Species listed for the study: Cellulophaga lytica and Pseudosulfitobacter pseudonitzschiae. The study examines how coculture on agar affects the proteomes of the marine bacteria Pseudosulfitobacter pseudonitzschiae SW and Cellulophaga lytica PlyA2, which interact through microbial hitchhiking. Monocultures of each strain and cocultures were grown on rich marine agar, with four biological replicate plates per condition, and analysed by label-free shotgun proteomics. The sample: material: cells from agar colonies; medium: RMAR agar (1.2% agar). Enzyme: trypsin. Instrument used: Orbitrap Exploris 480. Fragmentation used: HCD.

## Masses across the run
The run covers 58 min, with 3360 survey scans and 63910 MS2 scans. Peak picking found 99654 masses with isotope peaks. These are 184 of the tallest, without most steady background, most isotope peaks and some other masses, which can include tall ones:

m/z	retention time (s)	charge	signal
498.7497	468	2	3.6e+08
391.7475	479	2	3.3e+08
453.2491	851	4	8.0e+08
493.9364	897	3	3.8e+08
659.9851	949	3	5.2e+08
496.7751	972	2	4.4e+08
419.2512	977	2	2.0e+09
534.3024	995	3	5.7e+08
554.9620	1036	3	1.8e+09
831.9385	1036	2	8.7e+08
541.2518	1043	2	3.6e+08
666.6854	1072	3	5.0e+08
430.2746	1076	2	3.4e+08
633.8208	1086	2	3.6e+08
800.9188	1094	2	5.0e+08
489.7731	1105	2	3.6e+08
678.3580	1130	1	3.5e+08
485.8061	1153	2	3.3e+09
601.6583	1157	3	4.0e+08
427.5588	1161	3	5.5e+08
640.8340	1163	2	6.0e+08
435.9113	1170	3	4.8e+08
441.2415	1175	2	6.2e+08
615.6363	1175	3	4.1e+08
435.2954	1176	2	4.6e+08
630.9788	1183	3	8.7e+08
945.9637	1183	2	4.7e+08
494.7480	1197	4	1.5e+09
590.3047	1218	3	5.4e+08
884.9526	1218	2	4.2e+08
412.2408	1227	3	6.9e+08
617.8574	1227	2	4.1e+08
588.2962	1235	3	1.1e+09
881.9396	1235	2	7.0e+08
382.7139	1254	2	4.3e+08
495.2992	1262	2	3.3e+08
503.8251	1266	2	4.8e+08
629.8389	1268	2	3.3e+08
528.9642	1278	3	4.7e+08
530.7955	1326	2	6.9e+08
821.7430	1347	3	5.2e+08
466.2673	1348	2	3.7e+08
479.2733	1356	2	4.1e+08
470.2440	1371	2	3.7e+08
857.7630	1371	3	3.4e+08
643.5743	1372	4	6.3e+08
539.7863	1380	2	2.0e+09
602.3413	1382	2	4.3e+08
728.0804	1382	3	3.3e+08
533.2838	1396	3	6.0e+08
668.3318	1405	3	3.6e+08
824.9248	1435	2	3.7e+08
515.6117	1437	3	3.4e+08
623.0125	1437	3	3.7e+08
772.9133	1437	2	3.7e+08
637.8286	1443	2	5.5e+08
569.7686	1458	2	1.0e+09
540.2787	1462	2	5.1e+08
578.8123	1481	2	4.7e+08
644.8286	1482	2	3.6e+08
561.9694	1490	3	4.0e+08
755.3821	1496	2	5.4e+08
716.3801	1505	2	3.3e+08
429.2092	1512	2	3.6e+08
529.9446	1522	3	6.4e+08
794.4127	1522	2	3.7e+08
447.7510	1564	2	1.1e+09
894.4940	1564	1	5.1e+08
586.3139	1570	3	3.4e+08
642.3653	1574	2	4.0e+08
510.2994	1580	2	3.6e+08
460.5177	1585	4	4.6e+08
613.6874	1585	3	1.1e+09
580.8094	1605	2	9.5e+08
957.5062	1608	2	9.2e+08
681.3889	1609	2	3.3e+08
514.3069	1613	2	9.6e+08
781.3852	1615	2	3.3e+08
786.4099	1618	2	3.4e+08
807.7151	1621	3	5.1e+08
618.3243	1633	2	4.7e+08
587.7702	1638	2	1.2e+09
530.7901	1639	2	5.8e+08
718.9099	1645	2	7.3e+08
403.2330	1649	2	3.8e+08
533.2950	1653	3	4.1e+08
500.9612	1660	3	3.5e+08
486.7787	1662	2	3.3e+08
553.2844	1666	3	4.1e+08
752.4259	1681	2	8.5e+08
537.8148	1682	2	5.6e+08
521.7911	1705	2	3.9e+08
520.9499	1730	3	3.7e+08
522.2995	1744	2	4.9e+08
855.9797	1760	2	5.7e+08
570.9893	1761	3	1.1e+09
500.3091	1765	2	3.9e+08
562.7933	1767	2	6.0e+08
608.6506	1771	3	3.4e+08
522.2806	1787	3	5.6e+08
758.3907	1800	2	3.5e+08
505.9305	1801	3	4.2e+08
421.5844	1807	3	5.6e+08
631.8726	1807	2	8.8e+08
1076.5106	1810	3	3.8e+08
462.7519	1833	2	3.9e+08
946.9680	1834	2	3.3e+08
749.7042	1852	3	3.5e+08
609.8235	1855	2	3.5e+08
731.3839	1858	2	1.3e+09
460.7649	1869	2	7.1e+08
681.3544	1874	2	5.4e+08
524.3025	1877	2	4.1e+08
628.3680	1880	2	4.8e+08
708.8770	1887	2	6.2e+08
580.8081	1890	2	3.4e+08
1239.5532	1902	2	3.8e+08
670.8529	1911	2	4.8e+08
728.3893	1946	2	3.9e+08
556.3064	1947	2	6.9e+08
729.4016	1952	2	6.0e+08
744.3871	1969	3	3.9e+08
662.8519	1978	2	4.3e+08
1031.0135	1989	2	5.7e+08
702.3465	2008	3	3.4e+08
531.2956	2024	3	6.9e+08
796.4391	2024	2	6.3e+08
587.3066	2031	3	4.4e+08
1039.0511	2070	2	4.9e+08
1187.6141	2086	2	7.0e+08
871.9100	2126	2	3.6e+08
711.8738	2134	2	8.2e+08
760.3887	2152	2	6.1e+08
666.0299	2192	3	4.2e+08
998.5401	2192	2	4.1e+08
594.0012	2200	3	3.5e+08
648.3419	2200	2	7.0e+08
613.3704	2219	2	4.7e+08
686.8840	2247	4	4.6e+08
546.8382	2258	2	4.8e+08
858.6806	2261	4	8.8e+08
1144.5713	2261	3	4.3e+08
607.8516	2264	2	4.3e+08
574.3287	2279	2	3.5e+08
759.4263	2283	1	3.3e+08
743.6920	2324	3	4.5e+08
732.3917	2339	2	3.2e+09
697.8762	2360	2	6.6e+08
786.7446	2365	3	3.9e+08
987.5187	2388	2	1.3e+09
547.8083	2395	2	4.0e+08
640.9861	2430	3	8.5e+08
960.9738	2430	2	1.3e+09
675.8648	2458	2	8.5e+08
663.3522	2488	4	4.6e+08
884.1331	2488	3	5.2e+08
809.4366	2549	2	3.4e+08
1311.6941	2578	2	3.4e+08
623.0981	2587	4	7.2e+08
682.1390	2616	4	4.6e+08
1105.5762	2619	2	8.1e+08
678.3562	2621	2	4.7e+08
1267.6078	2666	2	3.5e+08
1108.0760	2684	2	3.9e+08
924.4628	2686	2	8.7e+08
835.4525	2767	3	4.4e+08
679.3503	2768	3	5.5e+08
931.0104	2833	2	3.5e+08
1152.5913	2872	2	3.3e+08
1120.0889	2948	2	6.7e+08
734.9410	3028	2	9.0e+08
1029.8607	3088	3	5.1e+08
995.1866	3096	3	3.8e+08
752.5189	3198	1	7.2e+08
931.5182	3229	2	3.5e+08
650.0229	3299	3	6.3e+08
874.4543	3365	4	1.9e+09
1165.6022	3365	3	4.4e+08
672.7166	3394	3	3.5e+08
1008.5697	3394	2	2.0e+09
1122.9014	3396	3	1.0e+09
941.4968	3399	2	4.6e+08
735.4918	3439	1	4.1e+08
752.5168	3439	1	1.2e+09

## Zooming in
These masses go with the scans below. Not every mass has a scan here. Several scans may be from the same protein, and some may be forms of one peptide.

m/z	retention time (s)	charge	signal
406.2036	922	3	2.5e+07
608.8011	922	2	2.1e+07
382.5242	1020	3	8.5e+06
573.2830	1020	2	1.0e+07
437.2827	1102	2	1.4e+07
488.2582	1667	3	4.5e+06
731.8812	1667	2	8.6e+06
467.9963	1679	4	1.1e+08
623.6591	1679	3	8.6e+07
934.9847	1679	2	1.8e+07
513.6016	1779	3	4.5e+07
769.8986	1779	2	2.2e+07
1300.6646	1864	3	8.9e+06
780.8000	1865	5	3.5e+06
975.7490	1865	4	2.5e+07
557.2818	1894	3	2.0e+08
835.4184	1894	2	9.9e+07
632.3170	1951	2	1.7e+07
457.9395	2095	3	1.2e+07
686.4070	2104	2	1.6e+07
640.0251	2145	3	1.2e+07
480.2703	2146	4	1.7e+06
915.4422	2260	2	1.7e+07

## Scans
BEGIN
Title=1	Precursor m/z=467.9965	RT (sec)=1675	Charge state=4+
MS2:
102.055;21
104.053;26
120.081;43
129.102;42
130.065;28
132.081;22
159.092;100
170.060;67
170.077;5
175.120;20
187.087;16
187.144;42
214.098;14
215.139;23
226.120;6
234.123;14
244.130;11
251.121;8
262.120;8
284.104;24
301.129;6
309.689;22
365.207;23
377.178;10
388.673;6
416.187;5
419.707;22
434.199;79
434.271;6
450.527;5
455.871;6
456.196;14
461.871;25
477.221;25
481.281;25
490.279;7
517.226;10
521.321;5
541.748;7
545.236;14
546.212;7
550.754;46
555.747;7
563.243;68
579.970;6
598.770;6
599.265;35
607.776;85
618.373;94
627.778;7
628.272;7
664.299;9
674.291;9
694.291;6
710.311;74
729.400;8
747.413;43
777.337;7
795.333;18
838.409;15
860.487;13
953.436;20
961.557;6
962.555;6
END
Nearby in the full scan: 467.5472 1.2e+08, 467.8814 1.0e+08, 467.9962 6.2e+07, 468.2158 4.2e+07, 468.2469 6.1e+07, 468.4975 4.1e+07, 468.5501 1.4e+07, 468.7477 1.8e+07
Suggested sequence: MFKDGDTITIEPFRAK
Chance of being right: 99%
Next best: none
Source protein: Ferredoxin (Celly_1408, F0RHX1)
Matched peaks: 102.055 Imm-E; 104.053 Imm-M; 120.081 Imm-F; 129.102 y1-H2O; 251.121 a2; 309.689 y5^2; 365.207 y6-H2O^2; 481.281 y8^2; 521.321 y4; 579.970 y15^3; 618.373 y5; 694.291 b6; 729.400 y6-H2O; 747.413 y6; 777.337 b7-H2O; 795.333 b7; 860.487 y7; 961.557 y8; 962.555 y8 13C
Probable co-eluting peptide: WNFDKFEGSDR [z=3] - 175.120 y1; 301.129 b2; 377.178 y3; 434.199 y4; 563.243 y5; 710.311 y6; 838.409 y7; 953.436 y8

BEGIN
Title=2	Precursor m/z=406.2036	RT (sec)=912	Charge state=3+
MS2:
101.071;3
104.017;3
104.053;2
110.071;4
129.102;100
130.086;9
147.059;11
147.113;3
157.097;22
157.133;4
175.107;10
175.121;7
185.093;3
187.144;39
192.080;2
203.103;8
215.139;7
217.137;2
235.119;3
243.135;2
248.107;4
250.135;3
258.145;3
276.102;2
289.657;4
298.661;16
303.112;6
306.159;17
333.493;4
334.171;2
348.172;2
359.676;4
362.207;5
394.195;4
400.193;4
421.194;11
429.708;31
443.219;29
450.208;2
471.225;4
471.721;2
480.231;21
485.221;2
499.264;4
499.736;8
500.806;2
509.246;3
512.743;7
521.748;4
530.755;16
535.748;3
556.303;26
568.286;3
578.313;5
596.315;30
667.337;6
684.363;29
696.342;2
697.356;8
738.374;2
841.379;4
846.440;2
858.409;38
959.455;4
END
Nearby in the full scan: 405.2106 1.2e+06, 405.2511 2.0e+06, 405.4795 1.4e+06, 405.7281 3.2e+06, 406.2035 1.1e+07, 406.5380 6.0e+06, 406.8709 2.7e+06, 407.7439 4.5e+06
Suggested sequence: GVTTC[+71.0371]QLHMR
Chance of being right: 90%
Next best: none
Source protein: Ferredoxin (Celly_1408, F0RHX1)
Matched peaks: 101.071 Imm-Q; 104.053 Imm-M; 110.071 Imm-H; 129.102 a2; 157.097 b2; 175.107 internal TT-CO; 175.121 y1; 185.093 internal TT-H2O; 203.103 internal TT; 248.107 internal TC[+71.0371]-CO; 258.145 b3; 276.102 internal TC[+71.0371]; 303.112 internal C[+71.0371]Q; 306.159 y2; 334.171 y5-NH3^2; 421.194 y6-NH3^2; 429.708 y6^2; 443.219 y3; 471.225 y7-H2O^2; 471.721 y7-NH3^2; 480.231 y7^2; 512.743 b9-H2O^2; 521.748 b9^2; 530.755 y8^2; 556.303 y4; 667.337 y5-NH3; 684.363 y5; 841.379 y6-NH3; 858.409 y6; 959.455 y7

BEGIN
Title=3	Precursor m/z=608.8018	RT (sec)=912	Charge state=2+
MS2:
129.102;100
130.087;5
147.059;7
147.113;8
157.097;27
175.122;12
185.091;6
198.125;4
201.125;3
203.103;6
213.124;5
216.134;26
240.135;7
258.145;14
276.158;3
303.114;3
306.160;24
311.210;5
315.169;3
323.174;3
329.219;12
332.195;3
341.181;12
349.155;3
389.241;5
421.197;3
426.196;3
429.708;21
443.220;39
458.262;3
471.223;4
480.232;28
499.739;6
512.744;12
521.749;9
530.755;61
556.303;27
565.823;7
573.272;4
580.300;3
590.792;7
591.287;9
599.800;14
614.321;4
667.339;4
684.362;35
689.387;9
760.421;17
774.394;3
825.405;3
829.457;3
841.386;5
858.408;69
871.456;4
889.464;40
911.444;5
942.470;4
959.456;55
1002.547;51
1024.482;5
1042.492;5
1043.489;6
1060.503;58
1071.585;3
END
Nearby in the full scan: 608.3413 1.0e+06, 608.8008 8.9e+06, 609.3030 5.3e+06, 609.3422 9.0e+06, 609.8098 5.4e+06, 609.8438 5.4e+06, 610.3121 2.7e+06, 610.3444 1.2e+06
The same neutral mass as scan 2, in a different charge state and at about the same time. Shared peaks include scan 2's y3, y4, y5, y6, y6^2, y7, y7^2 and y8^2.
Suggested sequence: GVTTC[+71.0371]QLHMR
Chance of being right: 90%
Next best: none
Source protein: Ferredoxin (Celly_1408, F0RHX1)
Matched peaks: 129.102 a2; 157.097 b2; 175.122 y1; 185.091 internal TT-H2O; 201.125 internal VT; 203.103 internal TT; 240.135 b3-H2O; 258.145 b3; 303.114 internal C[+71.0371]Q; 306.160 y2; 341.181 b4-H2O; 421.197 y6-NH3^2; 426.196 y3-NH3; 429.708 y6^2; 443.220 y3; 471.223 y7-H2O^2; 480.232 y7^2; 512.744 b9-H2O^2; 521.749 b9^2; 530.755 y8^2; 556.303 y4; 599.800 p-H2O^2; 667.339 y5-NH3; 684.362 y5; 841.386 y6-NH3; 858.408 y6; 911.444 b8; 959.456 y7; 1042.492 b9; 1043.489 b9 13C; 1060.503 y8
Probable co-eluting peptide: SKIEASNVLEK [z=2] - 147.113 y1; 216.134 b2; 276.158 y2; 329.219 b3; 389.241 y3; 458.262 b4; 689.387 y6; 760.421 y7; 889.464 y8; 1002.547 y9

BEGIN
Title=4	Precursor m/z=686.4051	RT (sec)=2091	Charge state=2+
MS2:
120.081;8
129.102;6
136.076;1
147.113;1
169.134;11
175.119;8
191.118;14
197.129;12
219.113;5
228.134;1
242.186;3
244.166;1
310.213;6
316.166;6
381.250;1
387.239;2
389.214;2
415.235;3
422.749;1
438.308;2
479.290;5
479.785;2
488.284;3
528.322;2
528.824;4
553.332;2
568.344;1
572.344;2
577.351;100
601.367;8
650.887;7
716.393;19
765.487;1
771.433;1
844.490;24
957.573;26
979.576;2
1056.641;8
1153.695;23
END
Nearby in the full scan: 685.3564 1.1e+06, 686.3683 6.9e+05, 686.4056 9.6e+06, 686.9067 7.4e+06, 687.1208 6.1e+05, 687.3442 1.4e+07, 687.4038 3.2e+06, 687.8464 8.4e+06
Suggested sequence: AFPVLKDLVVDR
Chance of being right: 99%
Next best: none
Source protein: Ferredoxin (Celly_1408, F0RHX1)
Matched peaks: 120.081 Imm-F; 169.134 internal PV-CO; 175.119 y1; 191.118 a2; 197.129 internal PV; 219.113 b2; 242.186 internal LK; 310.213 internal PVL; 316.166 b3; 387.239 a4; 389.214 y3; 415.235 b4; 422.749 y7^2; 438.308 internal PVLK; 479.290 y8^2; 488.284 y4; 528.322 b5; 528.824 y9^2; 553.332 internal PVLKD; 568.344 y10-H2O^2; 577.351 y10^2; 601.367 y5; 650.887 y11^2; 716.393 y6; 844.490 y7; 957.573 y8; 1056.641 y9; 1153.695 y10

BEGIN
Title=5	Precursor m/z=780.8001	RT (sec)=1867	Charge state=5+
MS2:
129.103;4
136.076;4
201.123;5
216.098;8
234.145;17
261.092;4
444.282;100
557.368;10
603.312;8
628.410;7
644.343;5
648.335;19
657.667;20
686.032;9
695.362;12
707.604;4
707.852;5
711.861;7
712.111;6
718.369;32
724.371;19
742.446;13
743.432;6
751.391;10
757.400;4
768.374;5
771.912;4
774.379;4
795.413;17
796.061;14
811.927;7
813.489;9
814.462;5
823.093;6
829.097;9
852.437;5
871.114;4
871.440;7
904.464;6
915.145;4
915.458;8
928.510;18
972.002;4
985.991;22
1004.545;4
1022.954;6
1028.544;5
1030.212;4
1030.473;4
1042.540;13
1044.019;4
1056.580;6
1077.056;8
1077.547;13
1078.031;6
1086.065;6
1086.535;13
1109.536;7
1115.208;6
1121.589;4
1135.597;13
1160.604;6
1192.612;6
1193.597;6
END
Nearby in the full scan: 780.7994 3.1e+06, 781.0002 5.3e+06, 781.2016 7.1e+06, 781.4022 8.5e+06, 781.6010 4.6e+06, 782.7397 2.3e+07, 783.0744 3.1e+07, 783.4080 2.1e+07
Suggested sequence: DLVVDRGAFDRIQHAGGYISVNTSGNTQDANAIPISK
Chance of being right: 90%
Next best: none
Source protein: Ferredoxin (Celly_1408, F0RHX1)
Matched peaks: 129.103 y1-H2O; 136.076 Imm-Y; 201.123 a2; 216.098 internal NT; 234.145 y2; 444.282 y4; 557.368 y5; 603.312 b17^3; 628.410 y6; 657.667 b18^3; 695.362 b19^3; 724.371 b20^3; 742.446 y7; 757.400 b21^3; 795.413 b22^3; 811.927 b14^2; 813.489 y8; 829.097 b23^3; 904.464 b17^2; 928.510 y9; 985.991 b18^2; 1042.540 b19^2; 1056.580 y10; 1077.056 b20-H2O^2; 1077.547 b20-NH3^2; 1086.065 b20^2; 1115.208 b32^3; 1135.597 b21^2; 1192.612 b22^2

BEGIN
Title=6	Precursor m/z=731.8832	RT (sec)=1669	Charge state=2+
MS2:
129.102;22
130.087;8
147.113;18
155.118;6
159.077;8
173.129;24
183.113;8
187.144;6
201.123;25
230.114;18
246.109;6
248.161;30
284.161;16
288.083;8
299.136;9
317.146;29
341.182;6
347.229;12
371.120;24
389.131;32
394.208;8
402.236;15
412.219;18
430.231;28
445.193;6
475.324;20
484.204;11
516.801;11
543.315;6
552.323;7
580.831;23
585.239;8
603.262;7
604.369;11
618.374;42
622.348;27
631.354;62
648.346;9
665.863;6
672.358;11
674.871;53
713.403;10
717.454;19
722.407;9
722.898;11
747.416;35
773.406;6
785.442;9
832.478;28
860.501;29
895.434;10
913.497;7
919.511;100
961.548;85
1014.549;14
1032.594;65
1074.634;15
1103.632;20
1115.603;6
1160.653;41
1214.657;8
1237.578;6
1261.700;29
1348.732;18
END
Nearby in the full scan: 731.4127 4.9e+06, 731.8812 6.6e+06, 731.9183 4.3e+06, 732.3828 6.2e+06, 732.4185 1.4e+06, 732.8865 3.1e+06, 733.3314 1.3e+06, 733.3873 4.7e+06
Compared with scan 1, this peptide measures about 406.21 Da lighter. Recurring here: scan 1's y5, y6, y7 and y8. Moved by the same mass: that scan's b6 to 288.083 (b3 here), b7 to 389.131 (b4 here).
Suggested sequence: DGDTITIEPFRAK
Chance of being right: 99%
Next best: none
Source protein: Ferredoxin (Celly_1408, F0RHX1)
Matched peaks: 129.102 y1-H2O; 130.087 y1-NH3; 147.113 y1; 201.123 y2-NH3; 288.083 b3; 371.120 b4-H2O; 389.131 b4; 484.204 b5-H2O; 603.262 b6; 618.374 y5; 747.416 y6; 860.501 y7; 961.548 y8; 1074.634 y9

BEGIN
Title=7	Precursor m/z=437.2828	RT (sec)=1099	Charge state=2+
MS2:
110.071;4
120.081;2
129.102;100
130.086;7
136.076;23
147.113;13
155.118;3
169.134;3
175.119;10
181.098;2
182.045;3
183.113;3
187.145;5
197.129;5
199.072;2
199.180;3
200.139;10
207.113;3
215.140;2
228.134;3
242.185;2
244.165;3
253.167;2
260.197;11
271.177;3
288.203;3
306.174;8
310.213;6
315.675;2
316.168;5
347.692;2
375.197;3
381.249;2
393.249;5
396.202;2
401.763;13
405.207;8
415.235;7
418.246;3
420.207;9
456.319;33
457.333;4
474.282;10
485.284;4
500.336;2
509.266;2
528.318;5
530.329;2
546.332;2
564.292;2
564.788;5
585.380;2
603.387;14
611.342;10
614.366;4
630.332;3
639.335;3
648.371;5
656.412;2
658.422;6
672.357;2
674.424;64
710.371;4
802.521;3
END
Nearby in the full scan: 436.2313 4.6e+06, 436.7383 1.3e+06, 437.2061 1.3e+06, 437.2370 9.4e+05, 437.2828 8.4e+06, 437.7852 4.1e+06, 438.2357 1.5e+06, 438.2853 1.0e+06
Suggested sequence: AKAFPVLK
Chance of being right: 99%
Next best: none
Source protein: Ferredoxin (Celly_1408, F0RHX1)
Matched peaks: 120.081 Imm-F; 129.102 y1-H2O; 130.086 y1-NH3; 147.113 y1; 183.113 b2-NH3; 200.139 b2; 242.185 y2-H2O; 253.167 b3-H2O; 260.197 y2; 271.177 b3; 310.213 internal PVL; 316.168 internal AFP; 393.249 y7-NH3^2; 401.763 y7^2; 415.235 internal AFPV; 418.246 b4; 456.319 y4; 603.387 y5; 614.366 b6; 674.424 y6; 802.521 y7

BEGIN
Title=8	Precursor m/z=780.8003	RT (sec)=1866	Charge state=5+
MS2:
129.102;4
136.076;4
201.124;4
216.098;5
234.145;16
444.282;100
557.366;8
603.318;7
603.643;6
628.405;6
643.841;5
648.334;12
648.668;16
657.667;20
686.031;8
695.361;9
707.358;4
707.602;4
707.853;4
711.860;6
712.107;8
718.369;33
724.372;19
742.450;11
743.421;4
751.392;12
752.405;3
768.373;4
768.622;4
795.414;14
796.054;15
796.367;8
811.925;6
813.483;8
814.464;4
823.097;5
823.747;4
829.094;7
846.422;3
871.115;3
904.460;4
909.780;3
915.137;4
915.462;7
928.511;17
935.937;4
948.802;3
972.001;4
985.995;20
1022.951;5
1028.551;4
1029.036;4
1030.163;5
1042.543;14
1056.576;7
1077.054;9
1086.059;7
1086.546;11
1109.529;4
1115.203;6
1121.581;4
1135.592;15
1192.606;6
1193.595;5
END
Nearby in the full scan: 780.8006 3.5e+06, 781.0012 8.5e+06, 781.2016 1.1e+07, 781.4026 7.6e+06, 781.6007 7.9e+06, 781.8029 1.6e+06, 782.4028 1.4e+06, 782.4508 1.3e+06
The same precursor as scan 5 and at about the same time. Shared peaks include scan 5's y2, y4, y5, y6, y7, y8, y9 and y10.
Suggested sequence: DLVVDRGAFDRIQHAGGYISVNTSGNTQDANAIPISK
Chance of being right: 90%
Next best: none
Source protein: Ferredoxin (Celly_1408, F0RHX1)
Matched peaks: 129.102 y1-H2O; 136.076 Imm-Y; 201.124 a2; 216.098 internal NT; 234.145 y2; 444.282 y4; 557.366 y5; 603.318 b17^3; 628.405 y6; 657.667 b18^3; 695.361 b19^3; 724.372 b20^3; 742.450 y7; 795.414 b22^3; 811.925 b14^2; 813.483 y8; 829.094 b23^3; 904.460 b17^2; 915.137 b26^3; 928.511 y9; 948.802 b27^3; 985.995 b18^2; 1042.543 b19^2; 1056.576 y10; 1077.054 b20-H2O^2; 1086.059 b20^2; 1115.203 b32^3; 1135.592 b21^2; 1192.606 b22^2

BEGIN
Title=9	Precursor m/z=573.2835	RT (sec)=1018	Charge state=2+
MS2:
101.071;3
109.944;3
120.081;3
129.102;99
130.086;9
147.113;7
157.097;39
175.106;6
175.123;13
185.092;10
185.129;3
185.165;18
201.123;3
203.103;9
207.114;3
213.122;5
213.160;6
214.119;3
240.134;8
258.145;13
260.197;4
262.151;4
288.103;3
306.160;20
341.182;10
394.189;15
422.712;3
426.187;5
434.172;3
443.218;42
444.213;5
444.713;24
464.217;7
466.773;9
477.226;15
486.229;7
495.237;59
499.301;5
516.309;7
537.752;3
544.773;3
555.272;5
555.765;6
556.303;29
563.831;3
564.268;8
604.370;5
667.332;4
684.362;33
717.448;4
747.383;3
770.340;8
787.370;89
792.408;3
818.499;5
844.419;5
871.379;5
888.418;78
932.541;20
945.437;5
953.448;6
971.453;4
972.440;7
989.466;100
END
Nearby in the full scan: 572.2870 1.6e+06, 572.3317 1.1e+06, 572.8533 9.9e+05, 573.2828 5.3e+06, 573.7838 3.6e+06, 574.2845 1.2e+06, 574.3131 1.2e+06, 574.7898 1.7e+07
Relative to scan 2, the neutral mass is about 71.04 Da lighter. The peaks in common include that scan's b2, b3, y2, y3, y4 and y5. Shifted by that mass, divided by the ion's charge: that scan's b9^2 to 486.229, y6 to 787.370, y6^2 to 394.189, y7 to 888.418, y7^2 to 444.713.
Suggested sequence: GVTTCQLHMR
Chance of being right: 90%
Next best: none
Source protein: Ferredoxin (Celly_1408, F0RHX1)
Matched peaks: 101.071 Imm-Q; 129.102 a2; 157.097 b2; 175.106 internal TT-CO; 185.092 internal TT-H2O; 201.123 internal VT; 203.103 internal TT; 240.134 b3-H2O; 258.145 b3; 306.160 y2; 341.182 b4-H2O; 394.189 y6^2; 426.187 y3-NH3; 434.172 internal TTCQ; 443.218 y3; 444.713 y7^2; 486.229 b9^2; 495.237 y8^2; 544.773 y9^2; 556.303 y4; 667.332 y5-NH3; 684.362 y5; 770.340 y6-NH3; 787.370 y6; 888.418 y7; 971.453 b9; 972.440 y8-NH3; 989.466 y8

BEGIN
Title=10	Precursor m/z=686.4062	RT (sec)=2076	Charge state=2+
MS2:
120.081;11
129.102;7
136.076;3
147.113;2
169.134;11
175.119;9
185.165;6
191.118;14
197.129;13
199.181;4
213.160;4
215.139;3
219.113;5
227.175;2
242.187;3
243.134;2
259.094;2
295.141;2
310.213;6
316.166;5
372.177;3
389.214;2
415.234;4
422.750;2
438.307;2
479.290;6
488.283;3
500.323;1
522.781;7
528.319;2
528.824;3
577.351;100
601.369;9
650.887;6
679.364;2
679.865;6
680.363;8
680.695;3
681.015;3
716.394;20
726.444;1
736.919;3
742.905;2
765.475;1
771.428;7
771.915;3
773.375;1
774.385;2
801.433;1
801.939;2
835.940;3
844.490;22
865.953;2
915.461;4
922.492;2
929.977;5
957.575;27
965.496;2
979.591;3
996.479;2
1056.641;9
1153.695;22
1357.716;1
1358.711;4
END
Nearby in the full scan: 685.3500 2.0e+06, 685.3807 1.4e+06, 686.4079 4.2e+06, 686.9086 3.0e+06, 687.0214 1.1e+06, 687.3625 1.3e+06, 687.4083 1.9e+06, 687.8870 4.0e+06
Same precursor as scan 4 and at about the same time. Shared peaks include scan 4's y7^2, y8, y8^2, y9, y9^2, y10, y10^2 and y11^2.
Suggested sequence: AFPVLKDLVVDR
Chance of being right: 99%
Next best: none
Source protein: Ferredoxin (Celly_1408, F0RHX1)
Matched peaks: 120.081 Imm-F; 169.134 internal PV-CO; 175.119 y1; 185.165 internal VL-CO; 191.118 a2; 197.129 internal PV; 213.160 internal VL; 219.113 b2; 242.187 internal LK; 310.213 internal PVL; 316.166 b3; 389.214 y3; 415.234 b4; 422.750 y7^2; 438.307 internal PVLK; 479.290 y8^2; 488.283 y4; 500.323 a5; 528.319 b5; 528.824 y9^2; 577.351 y10^2; 601.369 y5; 650.887 y11^2; 716.394 y6; 844.490 y7; 957.575 y8; 1056.641 y9; 1153.695 y10

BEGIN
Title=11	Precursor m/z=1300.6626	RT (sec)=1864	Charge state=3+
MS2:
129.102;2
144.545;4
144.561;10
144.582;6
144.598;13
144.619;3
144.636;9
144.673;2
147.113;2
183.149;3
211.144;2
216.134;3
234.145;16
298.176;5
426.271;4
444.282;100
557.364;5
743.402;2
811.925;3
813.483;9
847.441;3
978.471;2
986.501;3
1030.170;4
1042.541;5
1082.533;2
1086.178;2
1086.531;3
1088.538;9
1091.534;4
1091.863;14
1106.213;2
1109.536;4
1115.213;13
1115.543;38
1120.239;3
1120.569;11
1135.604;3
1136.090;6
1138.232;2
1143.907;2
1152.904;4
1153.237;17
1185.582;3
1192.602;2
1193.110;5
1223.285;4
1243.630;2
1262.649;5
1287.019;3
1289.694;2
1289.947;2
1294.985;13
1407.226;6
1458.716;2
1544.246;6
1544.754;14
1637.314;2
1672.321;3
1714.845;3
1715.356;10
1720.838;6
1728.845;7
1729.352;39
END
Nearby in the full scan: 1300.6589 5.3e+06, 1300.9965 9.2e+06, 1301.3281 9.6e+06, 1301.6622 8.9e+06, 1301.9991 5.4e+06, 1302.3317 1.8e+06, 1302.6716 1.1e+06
The same neutral mass as scan 8, in a different charge state and at about the same time. Shared peaks include that scan's b14^2, b19^2, b22^2, y2, y4, y5 and y8.
Suggested sequence: DLVVDRGAFDRIQHAGGYISVNTSGNTQDANAIPISK
Chance of being right: 90%
Next best: none
Source protein: Ferredoxin (Celly_1408, F0RHX1)
Matched peaks: 129.102 y1-H2O; 147.113 y1; 216.134 y2-H2O; 234.145 y2; 298.176 internal PIS; 426.271 y4-H2O; 444.282 y4; 557.364 y5; 743.402 b13^2; 811.925 b14^2; 813.483 y8; 847.441 b15^2; 1042.541 b19^2; 1088.538 b10; 1192.602 b22^2; 1193.110 b22^2 13C; 1294.985 p-NH3^3; 1544.246 b29^2; 1544.754 b29^2 13C; 1672.321 b32^2; 1728.845 b33^2

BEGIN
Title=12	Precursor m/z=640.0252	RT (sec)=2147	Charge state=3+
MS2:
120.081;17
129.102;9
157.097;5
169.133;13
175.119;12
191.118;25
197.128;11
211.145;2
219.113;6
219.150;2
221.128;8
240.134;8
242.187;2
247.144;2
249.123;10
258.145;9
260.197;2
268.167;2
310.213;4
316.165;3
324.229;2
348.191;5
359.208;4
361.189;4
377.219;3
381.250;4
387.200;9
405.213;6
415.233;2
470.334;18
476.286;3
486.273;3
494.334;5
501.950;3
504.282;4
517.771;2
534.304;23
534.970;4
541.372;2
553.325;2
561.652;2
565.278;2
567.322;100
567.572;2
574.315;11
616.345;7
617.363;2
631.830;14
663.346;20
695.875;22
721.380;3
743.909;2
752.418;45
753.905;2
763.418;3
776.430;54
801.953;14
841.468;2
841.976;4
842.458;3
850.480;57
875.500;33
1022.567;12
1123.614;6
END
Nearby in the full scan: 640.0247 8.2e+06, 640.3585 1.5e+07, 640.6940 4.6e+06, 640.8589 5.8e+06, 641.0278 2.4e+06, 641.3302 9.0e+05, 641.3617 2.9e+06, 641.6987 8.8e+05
Against scan 10, this peptide measures about 546.26 Da heavier. The peaks in common include scan 10's b2, b3, b4 and y1. Shifted by that mass, divided by the ion's charge: scan 10's y7^2 to 695.875 (y12^2 here), y8^2 to 752.418 (y13^2 here), y9^2 to 801.953 (y14^2 here), y10^2 to 850.480 (y15^2 here).
Suggested sequence: AFPVLKDLVVDRGAFDR
Chance of being right: 99%
Next best: none
Source protein: Ferredoxin (Celly_1408, F0RHX1)
Matched peaks: 120.081 Imm-F; 175.119 y1; 191.118 a2; 219.113 b2; 310.213 internal PVL; 316.165 b3; 361.189 y6^2; 377.219 b7-H2O^2; 415.233 b4; 517.771 y9^2; 534.970 y14^3; 565.278 y5; 567.322 y15^3; 574.315 y10^2; 616.345 y16^3; 631.830 y11^2; 695.875 y12^2; 721.380 y6; 743.909 y13-NH3^2; 752.418 y13^2; 801.953 y14^2; 841.468 y15-H2O^2; 850.480 y15^2

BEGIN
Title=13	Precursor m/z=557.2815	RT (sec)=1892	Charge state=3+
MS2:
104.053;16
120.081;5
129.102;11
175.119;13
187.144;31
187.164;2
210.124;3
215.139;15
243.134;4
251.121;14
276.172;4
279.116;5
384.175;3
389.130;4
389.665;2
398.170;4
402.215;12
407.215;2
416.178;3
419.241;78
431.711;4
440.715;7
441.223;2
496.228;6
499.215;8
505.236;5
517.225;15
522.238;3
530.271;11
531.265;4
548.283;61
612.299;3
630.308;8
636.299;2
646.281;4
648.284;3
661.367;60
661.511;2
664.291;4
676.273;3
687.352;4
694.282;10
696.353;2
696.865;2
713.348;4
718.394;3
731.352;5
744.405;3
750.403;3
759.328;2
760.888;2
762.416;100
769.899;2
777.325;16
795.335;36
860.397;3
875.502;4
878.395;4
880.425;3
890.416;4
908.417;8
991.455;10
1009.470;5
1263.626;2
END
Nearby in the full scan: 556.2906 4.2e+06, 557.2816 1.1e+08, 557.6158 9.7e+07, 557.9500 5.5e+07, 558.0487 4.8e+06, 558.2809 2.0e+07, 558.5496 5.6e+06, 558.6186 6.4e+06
Relative to scan 1, the neutral mass is about 199.13 Da lighter. The peaks in common include scan 1's b6 and b7. Moved by the same mass, divided by the ion's charge: that scan's y5 to 419.241 (y3 here), y5^2 to 210.124 (y3^2 here), y6 to 548.283 (y4 here), y7 to 661.367 (y5 here), y8 to 762.416 (y6 here).
Suggested sequence: MFKDGDTITIEPFR
Chance of being right: 99%
Next best: none
Source protein: Ferredoxin (Celly_1408, F0RHX1)
Matched peaks: 104.053 Imm-M; 120.081 Imm-F; 175.119 y1; 187.144 internal TI-CO; 210.124 y3^2; 215.139 internal TI; 243.134 internal IE; 251.121 a2; 276.172 internal FK; 279.116 b2; 389.130 internal DGDT; 398.170 b7^2; 402.215 y3-NH3; 407.215 b3; 416.178 internal KDGD; 419.241 y3; 496.228 b9-H2O^2; 505.236 b9^2; 522.238 b4; 530.271 y4-H2O; 548.283 y4; 661.367 y5; 676.273 b6-H2O; 687.352 y12-H2O^2; 694.282 b6; 744.405 y6-H2O; 760.888 y13-H2O^2; 762.416 y6; 769.899 y13^2; 777.325 b7-H2O; 795.335 b7; 875.502 y7; 880.425 a8; 890.416 b8-H2O; 908.417 b8; 991.455 b9-H2O; 1009.470 b9; 1263.626 y11

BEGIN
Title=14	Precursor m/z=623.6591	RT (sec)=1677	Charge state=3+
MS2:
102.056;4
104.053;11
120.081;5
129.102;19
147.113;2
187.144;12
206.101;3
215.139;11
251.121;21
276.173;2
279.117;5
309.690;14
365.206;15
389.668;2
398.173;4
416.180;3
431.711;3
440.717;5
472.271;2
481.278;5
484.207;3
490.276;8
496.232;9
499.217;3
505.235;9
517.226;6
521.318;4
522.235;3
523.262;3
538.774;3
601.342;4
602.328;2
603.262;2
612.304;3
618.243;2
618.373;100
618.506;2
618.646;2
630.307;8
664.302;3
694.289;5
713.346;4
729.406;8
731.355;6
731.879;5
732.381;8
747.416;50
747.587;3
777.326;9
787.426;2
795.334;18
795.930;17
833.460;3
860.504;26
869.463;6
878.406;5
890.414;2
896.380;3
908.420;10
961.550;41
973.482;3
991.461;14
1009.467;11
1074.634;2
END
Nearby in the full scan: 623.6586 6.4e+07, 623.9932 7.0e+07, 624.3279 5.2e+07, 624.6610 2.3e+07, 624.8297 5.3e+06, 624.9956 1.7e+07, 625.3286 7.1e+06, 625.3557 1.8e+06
The same neutral mass as scan 1, in a different charge state and at about the same time. Recurring here: scan 1's b7, y4, y5, y5^2, y6, y7, y8 and y8^2.
Suggested sequence: MFKDGDTITIEPFRAK
Chance of being right: 99%
Next best: none
Source protein: Ferredoxin (Celly_1408, F0RHX1)
Matched peaks: 102.056 Imm-E; 104.053 Imm-M; 120.081 Imm-F; 129.102 y1-H2O; 147.113 y1; 187.144 internal TI-CO; 215.139 internal TI; 251.121 a2; 276.173 internal FK; 279.117 b2; 309.690 y5^2; 365.206 y6-H2O^2; 398.173 b7^2; 416.180 internal KDGD; 472.271 y8-H2O^2; 481.278 y8^2; 496.232 b9-H2O^2; 505.235 b9^2; 521.318 y4; 522.235 b4; 601.342 y5-NH3; 618.373 y5; 694.289 b6; 729.406 y6-H2O; 731.879 y13^2; 732.381 y13^2 13C; 747.416 y6; 777.326 b7-H2O; 795.334 b7; 795.930 y14^2; 860.504 y7; 869.463 y15^2; 890.414 b8-H2O; 908.420 b8; 961.550 y8; 991.461 b9-H2O; 1009.467 b9; 1074.634 y9

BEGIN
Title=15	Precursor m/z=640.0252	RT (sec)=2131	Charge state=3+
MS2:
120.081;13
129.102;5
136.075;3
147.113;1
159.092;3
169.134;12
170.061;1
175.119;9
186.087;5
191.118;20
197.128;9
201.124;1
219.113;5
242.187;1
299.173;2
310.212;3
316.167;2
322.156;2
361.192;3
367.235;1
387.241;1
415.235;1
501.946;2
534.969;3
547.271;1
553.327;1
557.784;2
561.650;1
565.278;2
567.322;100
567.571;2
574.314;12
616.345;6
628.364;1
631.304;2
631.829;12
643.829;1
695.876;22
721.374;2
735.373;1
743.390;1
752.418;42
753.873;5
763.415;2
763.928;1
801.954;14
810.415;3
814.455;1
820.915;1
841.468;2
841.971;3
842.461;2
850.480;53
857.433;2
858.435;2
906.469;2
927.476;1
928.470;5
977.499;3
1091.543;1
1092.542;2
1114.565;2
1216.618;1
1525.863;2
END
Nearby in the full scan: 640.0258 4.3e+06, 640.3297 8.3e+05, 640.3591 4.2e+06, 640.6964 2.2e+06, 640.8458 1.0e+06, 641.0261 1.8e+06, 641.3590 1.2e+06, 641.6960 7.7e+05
Same precursor as scan 12 and at about the same time. Shared peaks include that scan's y11^2, y12^2, y13^2, y14^2, y14^3, y15^2, y15^3 and y16^3.
Suggested sequence: AFPVLKDLVVDRGAFDR
Chance of being right: 99%
Next best: none
Source protein: Ferredoxin (Celly_1408, F0RHX1)
Matched peaks: 120.081 Imm-F; 169.134 internal PV-CO; 175.119 y1; 191.118 a2; 197.128 internal PV; 219.113 b2; 242.187 internal LK; 310.212 internal PVL; 316.167 b3; 361.192 y6^2; 387.241 a4; 415.235 b4; 534.969 y14^3; 565.278 y5; 567.322 y15^3; 574.314 y10^2; 616.345 y16^3; 631.829 y11^2; 695.876 y12^2; 721.374 y6; 752.418 y13^2; 801.954 y14^2; 841.468 y15-H2O^2; 841.971 y15-NH3^2; 850.480 y15^2

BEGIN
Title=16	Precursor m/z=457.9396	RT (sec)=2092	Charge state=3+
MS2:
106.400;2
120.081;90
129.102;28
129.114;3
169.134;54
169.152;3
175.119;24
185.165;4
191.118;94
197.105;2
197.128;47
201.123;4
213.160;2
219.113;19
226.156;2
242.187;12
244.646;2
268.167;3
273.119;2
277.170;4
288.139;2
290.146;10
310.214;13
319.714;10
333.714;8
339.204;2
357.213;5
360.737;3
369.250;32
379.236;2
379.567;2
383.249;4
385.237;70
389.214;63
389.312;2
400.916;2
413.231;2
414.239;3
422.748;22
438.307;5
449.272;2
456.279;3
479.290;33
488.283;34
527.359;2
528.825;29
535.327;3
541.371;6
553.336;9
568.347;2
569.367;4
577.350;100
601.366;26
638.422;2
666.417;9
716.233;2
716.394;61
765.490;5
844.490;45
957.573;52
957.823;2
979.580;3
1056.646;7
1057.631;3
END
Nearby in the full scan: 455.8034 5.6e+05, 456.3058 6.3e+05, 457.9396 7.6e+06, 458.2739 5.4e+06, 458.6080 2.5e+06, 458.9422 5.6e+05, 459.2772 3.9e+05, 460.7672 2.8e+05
The same neutral mass as scan 10, in a different charge state and at about the same time. Recurring here: that scan's y6, y7, y7^2, y8, y8^2, y9, y9^2 and y10^2.
Suggested sequence: AFPVLKDLVVDR
Chance of being right: 99%
Next best: none
Source protein: Ferredoxin (Celly_1408, F0RHX1)
Matched peaks: 120.081 Imm-F; 129.114 Imm-R; 169.134 internal PV-CO; 175.119 y1; 185.165 internal VL-CO; 191.118 a2; 197.128 internal PV; 213.160 internal VL; 219.113 b2; 242.187 internal LK; 244.646 y4^2; 273.119 y2-NH3; 290.146 y2; 310.214 internal PVL; 357.213 internal LKD; 385.237 y10^3; 389.214 y3; 414.239 y7-NH3^2; 422.748 y7^2; 438.307 internal PVLK; 456.279 internal VLKD; 479.290 y8^2; 488.283 y4; 528.825 y9^2; 553.336 internal PVLKD; 568.347 y10-H2O^2; 577.350 y10^2; 601.366 y5; 666.417 internal PVLKDL; 716.394 y6; 844.490 y7; 957.573 y8; 1056.646 y9

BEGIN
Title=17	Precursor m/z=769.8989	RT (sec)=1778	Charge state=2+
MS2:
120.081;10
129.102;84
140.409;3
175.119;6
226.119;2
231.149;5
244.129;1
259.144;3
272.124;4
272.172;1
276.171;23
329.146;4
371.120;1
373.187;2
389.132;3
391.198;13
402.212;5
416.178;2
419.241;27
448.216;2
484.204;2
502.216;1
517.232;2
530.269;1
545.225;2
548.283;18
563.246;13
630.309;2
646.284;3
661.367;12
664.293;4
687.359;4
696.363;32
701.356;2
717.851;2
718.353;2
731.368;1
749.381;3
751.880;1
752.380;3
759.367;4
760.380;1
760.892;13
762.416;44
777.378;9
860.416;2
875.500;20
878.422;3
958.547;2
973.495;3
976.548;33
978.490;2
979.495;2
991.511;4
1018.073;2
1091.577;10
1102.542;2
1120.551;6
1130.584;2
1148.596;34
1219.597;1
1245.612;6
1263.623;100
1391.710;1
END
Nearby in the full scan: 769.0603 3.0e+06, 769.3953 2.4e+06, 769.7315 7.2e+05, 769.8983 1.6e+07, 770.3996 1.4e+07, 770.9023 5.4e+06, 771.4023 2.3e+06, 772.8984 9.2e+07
Relative to scan 13, this peptide measures about 131.04 Da lighter. The peaks in common include that scan's y1, y3, y4, y5, y6, y7 and y11. Moved by the same mass: scan 13's b3 to 276.171 (b2 here), b4 to 391.198 (b3 here), b6 to 563.246 (b5 here), b7 to 664.293 (b6 here), b8 to 777.378 (b7 here).
Suggested sequence: FKDGDTITIEPFR
Chance of being right: 99%
Next best: none
Source protein: Ferredoxin (Celly_1408, F0RHX1)
Matched peaks: 120.081 Imm-F; 175.119 y1; 244.129 internal KD; 259.144 b2-NH3; 276.171 b2; 373.187 b3-H2O; 389.132 internal DGDT; 391.198 b3; 402.212 y3-NH3; 416.178 internal KDGD; 419.241 y3; 448.216 b4; 530.269 y4-H2O; 548.283 y4; 563.246 b5; 646.284 b6-H2O; 661.367 y5; 664.293 b6; 687.359 y12-H2O^2; 696.363 y12^2; 749.381 a7; 759.367 b7-H2O; 760.892 p-H2O^2; 762.416 y6; 777.378 b7; 860.416 b8-H2O; 875.500 y7; 878.422 b8; 973.495 b9-H2O; 976.548 y8; 991.511 b9; 1091.577 y9; 1102.542 b10-H2O; 1120.551 b10; 1130.584 y10-H2O; 1148.596 y10; 1245.612 y11-H2O; 1263.623 y11; 1391.710 y12

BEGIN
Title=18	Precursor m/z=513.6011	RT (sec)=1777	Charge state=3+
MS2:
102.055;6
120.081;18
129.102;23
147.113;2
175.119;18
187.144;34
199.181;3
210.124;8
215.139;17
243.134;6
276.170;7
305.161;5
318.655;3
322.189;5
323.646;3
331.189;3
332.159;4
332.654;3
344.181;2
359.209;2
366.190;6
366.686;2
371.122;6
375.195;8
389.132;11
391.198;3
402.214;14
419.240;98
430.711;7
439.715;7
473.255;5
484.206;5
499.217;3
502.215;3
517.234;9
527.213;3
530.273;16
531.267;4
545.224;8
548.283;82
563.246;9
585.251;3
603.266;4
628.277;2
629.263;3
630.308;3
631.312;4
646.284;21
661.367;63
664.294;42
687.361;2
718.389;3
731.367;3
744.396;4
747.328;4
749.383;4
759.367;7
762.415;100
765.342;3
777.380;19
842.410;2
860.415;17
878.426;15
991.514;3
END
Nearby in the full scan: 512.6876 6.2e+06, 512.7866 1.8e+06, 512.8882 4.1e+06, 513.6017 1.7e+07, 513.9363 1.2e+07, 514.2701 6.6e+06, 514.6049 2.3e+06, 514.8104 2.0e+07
Same neutral mass as scan 17, at another charge and at about the same time. Recurring here: scan 17's b7, b8, b9, y1, y3, y4, y5 and y6.
Suggested sequence: FKDGDTITIEPFR
Chance of being right: 98%
Next best: none
Source protein: Ferredoxin (Celly_1408, F0RHX1)
Matched peaks: 102.055 Imm-E; 120.081 Imm-F; 175.119 y1; 187.144 internal TI-CO; 210.124 y3^2; 215.139 internal TI; 243.134 internal IE; 276.170 b2; 305.161 y2-NH3; 322.189 y2; 323.646 b6-H2O^2; 331.189 y5^2; 332.654 b6^2; 344.181 internal TIE; 389.132 internal DGDT; 391.198 b3; 402.214 y3-NH3; 419.240 y3; 430.711 b8-H2O^2; 439.715 b8^2; 530.273 y4-H2O; 548.283 y4; 563.246 b5; 646.284 b6-H2O; 661.367 y5; 664.294 b6; 687.361 y12-H2O^2; 749.383 a7; 759.367 b7-H2O; 762.415 y6; 777.380 b7; 860.415 b8-H2O; 878.426 b8; 991.514 b9

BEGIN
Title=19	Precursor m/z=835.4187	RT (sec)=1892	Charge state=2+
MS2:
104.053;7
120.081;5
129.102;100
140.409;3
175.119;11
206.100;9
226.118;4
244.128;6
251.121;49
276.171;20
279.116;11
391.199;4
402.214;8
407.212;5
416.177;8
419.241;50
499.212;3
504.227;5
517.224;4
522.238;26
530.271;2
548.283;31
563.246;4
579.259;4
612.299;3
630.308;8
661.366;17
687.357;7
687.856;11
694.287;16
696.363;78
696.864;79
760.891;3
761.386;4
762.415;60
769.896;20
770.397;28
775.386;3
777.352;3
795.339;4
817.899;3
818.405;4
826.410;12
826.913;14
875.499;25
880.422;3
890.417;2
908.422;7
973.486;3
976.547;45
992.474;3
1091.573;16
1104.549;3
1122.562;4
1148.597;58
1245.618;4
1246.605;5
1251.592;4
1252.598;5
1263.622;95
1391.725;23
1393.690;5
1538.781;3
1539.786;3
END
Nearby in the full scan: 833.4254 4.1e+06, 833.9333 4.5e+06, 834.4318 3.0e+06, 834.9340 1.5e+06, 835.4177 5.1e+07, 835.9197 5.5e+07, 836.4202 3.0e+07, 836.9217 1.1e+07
The same neutral mass as scan 13, at another charge and at about the same time. Recurring here: scan 13's y1, y3, y4, y5, y6, y7, y11 and y13^2.
Suggested sequence: MFKDGDTITIEPFR
Chance of being right: 99%
Next best: none
Source protein: Ferredoxin (Celly_1408, F0RHX1)
Matched peaks: 104.053 Imm-M; 120.081 Imm-F; 175.119 y1; 244.128 internal KD; 251.121 a2; 276.171 internal FK; 279.116 b2; 391.199 internal FKD; 402.214 y3-NH3; 407.212 b3; 416.177 internal KDGD; 419.241 y3; 504.227 b4-H2O; 522.238 b4; 530.271 y4-H2O; 548.283 y4; 579.259 b5; 661.366 y5; 687.357 y12-H2O^2; 687.856 y12-NH3^2; 694.287 b6; 696.363 y12^2; 696.864 y12^2 13C; 760.891 y13-H2O^2; 761.386 y13-NH3^2; 762.415 y6; 769.896 y13^2; 770.397 y13^2 13C; 795.339 b7; 826.410 p-H2O^2; 826.913 p-H2O^2 13C; 875.499 y7; 880.422 a8; 908.422 b8; 976.547 y8; 1091.573 y9; 1104.549 b10-H2O; 1148.597 y10; 1245.618 y11-H2O; 1246.605 y11-NH3; 1251.592 b11; 1252.598 b11 13C; 1263.622 y11; 1391.725 y12; 1538.781 y13; 1539.786 y13 13C

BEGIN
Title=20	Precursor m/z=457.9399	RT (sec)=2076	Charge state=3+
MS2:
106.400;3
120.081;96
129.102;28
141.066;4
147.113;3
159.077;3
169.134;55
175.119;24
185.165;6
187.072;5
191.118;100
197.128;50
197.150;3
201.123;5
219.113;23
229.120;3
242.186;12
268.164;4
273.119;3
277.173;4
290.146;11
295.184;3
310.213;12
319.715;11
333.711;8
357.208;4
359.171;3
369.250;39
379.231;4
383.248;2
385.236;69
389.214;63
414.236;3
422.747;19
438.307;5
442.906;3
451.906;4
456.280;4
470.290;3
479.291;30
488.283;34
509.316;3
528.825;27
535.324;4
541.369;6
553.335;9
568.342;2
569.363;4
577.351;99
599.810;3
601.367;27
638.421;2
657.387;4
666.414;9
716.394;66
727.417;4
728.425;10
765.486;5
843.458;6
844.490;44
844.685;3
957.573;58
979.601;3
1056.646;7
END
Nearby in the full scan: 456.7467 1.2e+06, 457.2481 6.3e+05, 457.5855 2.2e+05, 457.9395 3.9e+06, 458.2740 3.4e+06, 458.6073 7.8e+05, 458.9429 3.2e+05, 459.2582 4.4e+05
The same neutral mass as scan 10, in a different charge state and at about the same time. The peaks in common include that scan's y6, y7, y7^2, y8, y8^2, y9, y9^2 and y10^2.
Suggested sequence: AFPVLKDLVVDR
Chance of being right: 99%
Next best: none
Source protein: Ferredoxin (Celly_1408, F0RHX1)
Matched peaks: 120.081 Imm-F; 169.134 internal PV-CO; 175.119 y1; 191.118 a2; 197.128 internal PV; 201.123 internal DL-CO; 219.113 b2; 229.120 internal DL; 242.186 internal LK; 273.119 y2-NH3; 290.146 y2; 310.213 internal PVL; 385.236 y10^3; 389.214 y3; 414.236 y7-NH3^2; 422.747 y7^2; 438.307 internal PVLK; 456.280 internal VLKD; 470.290 y8-H2O^2; 479.291 y8^2; 488.283 y4; 528.825 y9^2; 553.335 internal PVLKD; 568.342 y10-H2O^2; 577.351 y10^2; 601.367 y5; 716.394 y6; 844.490 y7; 957.573 y8; 1056.646 y9

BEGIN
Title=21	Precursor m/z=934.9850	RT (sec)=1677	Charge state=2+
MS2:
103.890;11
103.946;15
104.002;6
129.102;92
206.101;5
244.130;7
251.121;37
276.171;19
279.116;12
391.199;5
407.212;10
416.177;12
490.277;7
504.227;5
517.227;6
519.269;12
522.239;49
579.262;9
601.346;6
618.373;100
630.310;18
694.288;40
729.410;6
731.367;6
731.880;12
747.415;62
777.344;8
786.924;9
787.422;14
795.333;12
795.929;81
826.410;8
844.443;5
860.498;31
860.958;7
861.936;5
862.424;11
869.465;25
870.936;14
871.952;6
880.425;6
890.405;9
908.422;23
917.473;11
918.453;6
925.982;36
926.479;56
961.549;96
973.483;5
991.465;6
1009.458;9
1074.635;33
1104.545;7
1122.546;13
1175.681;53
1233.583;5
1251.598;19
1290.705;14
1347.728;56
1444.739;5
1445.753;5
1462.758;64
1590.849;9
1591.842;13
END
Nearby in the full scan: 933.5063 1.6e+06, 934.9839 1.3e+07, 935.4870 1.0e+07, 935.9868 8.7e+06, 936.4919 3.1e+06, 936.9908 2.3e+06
Same neutral mass as scan 14, at another charge and at about the same time. The peaks in common include that scan's y5, y6, y7, y8, y9, y13^2, y14^2 and y15^2.
Suggested sequence: MFKDGDTITIEPFRAK
Chance of being right: 99%
Next best: none
Source protein: Ferredoxin (Celly_1408, F0RHX1)
Matched peaks: 129.102 y1-H2O; 244.130 internal KD; 251.121 a2; 276.171 internal FK; 279.116 b2; 391.199 internal FKD; 407.212 b3; 416.177 internal KDGD; 504.227 b4-H2O; 522.239 b4; 579.262 b5; 601.346 y5-NH3; 618.373 y5; 694.288 b6; 729.410 y6-H2O; 731.880 y13^2; 747.415 y6; 786.924 y14-H2O^2; 787.422 y14-NH3^2; 795.333 b7; 795.929 y14^2; 826.410 b14^2; 860.498 y7; 860.958 y15-NH3^2; 861.936 b15^2; 869.465 y15^2; 880.425 a8; 890.405 b8-H2O; 908.422 b8; 925.982 p-H2O^2; 926.479 p-NH3^2; 961.549 y8; 991.465 b9-H2O; 1009.458 b9; 1074.635 y9; 1104.545 b10-H2O; 1122.546 b10; 1175.681 y10; 1233.583 b11-H2O; 1251.598 b11; 1290.705 y11; 1347.728 y12; 1444.739 y13-H2O; 1445.753 y13-H2O 13C; 1462.758 y13; 1590.849 y14; 1591.842 y14 13C

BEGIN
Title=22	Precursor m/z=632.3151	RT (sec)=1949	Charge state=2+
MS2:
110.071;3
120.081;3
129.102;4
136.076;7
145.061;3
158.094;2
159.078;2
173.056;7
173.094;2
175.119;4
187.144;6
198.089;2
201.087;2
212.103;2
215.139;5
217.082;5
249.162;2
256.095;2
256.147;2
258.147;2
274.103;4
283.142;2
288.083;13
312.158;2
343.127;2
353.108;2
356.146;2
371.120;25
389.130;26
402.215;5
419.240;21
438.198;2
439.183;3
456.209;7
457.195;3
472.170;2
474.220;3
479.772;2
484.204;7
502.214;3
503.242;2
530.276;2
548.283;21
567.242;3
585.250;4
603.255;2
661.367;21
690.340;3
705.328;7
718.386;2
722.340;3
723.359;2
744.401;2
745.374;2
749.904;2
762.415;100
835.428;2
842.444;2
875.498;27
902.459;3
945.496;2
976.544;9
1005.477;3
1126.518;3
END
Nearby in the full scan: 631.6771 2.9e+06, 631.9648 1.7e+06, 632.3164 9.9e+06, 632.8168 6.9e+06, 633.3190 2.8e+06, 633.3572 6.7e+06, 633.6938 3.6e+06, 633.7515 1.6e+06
Against scan 6, this peptide measures about 199.14 Da lighter. Shared peaks include that scan's b3 and b4. Moved by the same mass: scan 6's y5 to 419.240 (y3 here), y6 to 548.283 (y4 here), y7 to 661.367 (y5 here), y8 to 762.415 (y6 here), y9 to 875.498 (y7 here).
Suggested sequence: DGDTITIEPFR
Chance of being right: 99%
Next best: none
Source protein: Ferredoxin (Celly_1408, F0RHX1)
Matched peaks: 120.081 Imm-F; 145.061 a2; 158.094 y1-NH3; 173.056 b2; 175.119 y1; 187.144 internal TI-CO; 215.139 internal TI; 217.082 internal DT; 256.095 internal GDT-H2O; 274.103 internal GDT; 288.083 b3; 371.120 b4-H2O; 389.130 b4; 402.215 y3-NH3; 419.240 y3; 474.220 a5; 479.772 y8-H2O^2; 484.204 b5-H2O; 502.214 b5; 530.276 y4-H2O; 548.283 y4; 585.250 b6-H2O; 661.367 y5; 744.401 y6-H2O; 762.415 y6; 875.498 y7; 976.544 y8

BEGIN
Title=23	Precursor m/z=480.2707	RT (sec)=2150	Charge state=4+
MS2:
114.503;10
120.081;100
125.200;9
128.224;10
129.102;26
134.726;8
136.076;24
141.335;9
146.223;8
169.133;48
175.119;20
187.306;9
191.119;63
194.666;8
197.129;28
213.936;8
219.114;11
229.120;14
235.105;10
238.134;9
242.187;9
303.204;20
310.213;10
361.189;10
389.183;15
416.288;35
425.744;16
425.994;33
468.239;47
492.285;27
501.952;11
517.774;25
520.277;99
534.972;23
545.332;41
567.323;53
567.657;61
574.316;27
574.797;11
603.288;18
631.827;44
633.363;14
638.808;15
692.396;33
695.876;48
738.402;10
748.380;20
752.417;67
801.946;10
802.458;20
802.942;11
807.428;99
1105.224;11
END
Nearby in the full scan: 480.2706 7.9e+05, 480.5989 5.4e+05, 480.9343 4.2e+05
The same neutral mass as scan 12, at another charge and at about the same time. Recurring here: that scan's y9^2, y10^2, y11^2, y12^2, y13^2, y14^2, y14^3 and y15^3.
Suggested sequence: AFPVLKDLVVDRGAFDR
Chance of being right: 99%
Next best: none
Source protein: Ferredoxin (Celly_1408, F0RHX1)
Matched peaks: 120.081 Imm-F; 175.119 y1; 191.119 a2; 219.114 b2; 310.213 internal PVL; 361.189 y6^2; 425.744 y15^4; 468.239 y8^2; 501.952 y13^3; 517.774 y9^2; 534.972 y14^3; 567.323 y15^3; 567.657 y15^3 13C; 574.316 y10^2; 631.827 y11^2; 695.876 y12^2; 752.417 y13^2; 801.946 y14^2
Probable co-eluting peptide: KYDIIDFELGVK [z=3] - 303.204 y3; 416.288 y4; 520.277 b4; 545.332 y5; 633.363 b5; 692.396 y6; 807.428 y7

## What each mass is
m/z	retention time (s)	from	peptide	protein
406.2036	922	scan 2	GVTTC[+71.0371]QLHMR	Ferredoxin (F0RHX1)
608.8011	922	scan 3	GVTTC[+71.0371]QLHMR	Ferredoxin (F0RHX1)
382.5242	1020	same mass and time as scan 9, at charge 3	GVTTCQLHMR	Ferredoxin (F0RHX1)
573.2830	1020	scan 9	GVTTCQLHMR	Ferredoxin (F0RHX1)
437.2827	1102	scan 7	AKAFPVLK	Ferredoxin (F0RHX1)
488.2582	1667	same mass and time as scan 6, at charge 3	DGDTITIEPFRAK	Ferredoxin (F0RHX1)
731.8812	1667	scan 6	DGDTITIEPFRAK	Ferredoxin (F0RHX1)
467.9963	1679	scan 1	MFKDGDTITIEPFRAK	Ferredoxin (F0RHX1)
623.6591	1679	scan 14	MFKDGDTITIEPFRAK	Ferredoxin (F0RHX1)
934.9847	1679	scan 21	MFKDGDTITIEPFRAK	Ferredoxin (F0RHX1)
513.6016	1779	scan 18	FKDGDTITIEPFR	Ferredoxin (F0RHX1)
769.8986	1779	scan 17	FKDGDTITIEPFR	Ferredoxin (F0RHX1)
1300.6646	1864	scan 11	DLVVDRGAFDRIQHAGGYISVNTSGNTQDANAIPISK	Ferredoxin (F0RHX1)
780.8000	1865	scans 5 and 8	DLVVDRGAFDRIQHAGGYISVNTSGNTQDANAIPISK	Ferredoxin (F0RHX1)
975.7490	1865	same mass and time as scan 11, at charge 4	DLVVDRGAFDRIQHAGGYISVNTSGNTQDANAIPISK	Ferredoxin (F0RHX1)
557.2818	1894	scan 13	MFKDGDTITIEPFR	Ferredoxin (F0RHX1)
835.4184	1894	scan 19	MFKDGDTITIEPFR	Ferredoxin (F0RHX1)
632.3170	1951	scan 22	DGDTITIEPFR	Ferredoxin (F0RHX1)
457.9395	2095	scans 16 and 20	AFPVLKDLVVDR	Ferredoxin (F0RHX1)
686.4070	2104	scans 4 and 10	AFPVLKDLVVDR	Ferredoxin (F0RHX1)
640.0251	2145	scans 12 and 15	AFPVLKDLVVDRGAFDR	Ferredoxin (F0RHX1)
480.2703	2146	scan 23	AFPVLKDLVVDRGAFDR	Ferredoxin (F0RHX1)
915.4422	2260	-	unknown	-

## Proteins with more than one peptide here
- Scans 1, 2, 3, 4, 5, 6, 7, 8, 9, 10, 11, 12, 13, 14, 15, 16, 17, 18, 19, 20, 21, 22 and 23: 10 peptides of Ferredoxin (Celly_1408, F0RHX1). These scans cover residues 80-148 of its 248 residues.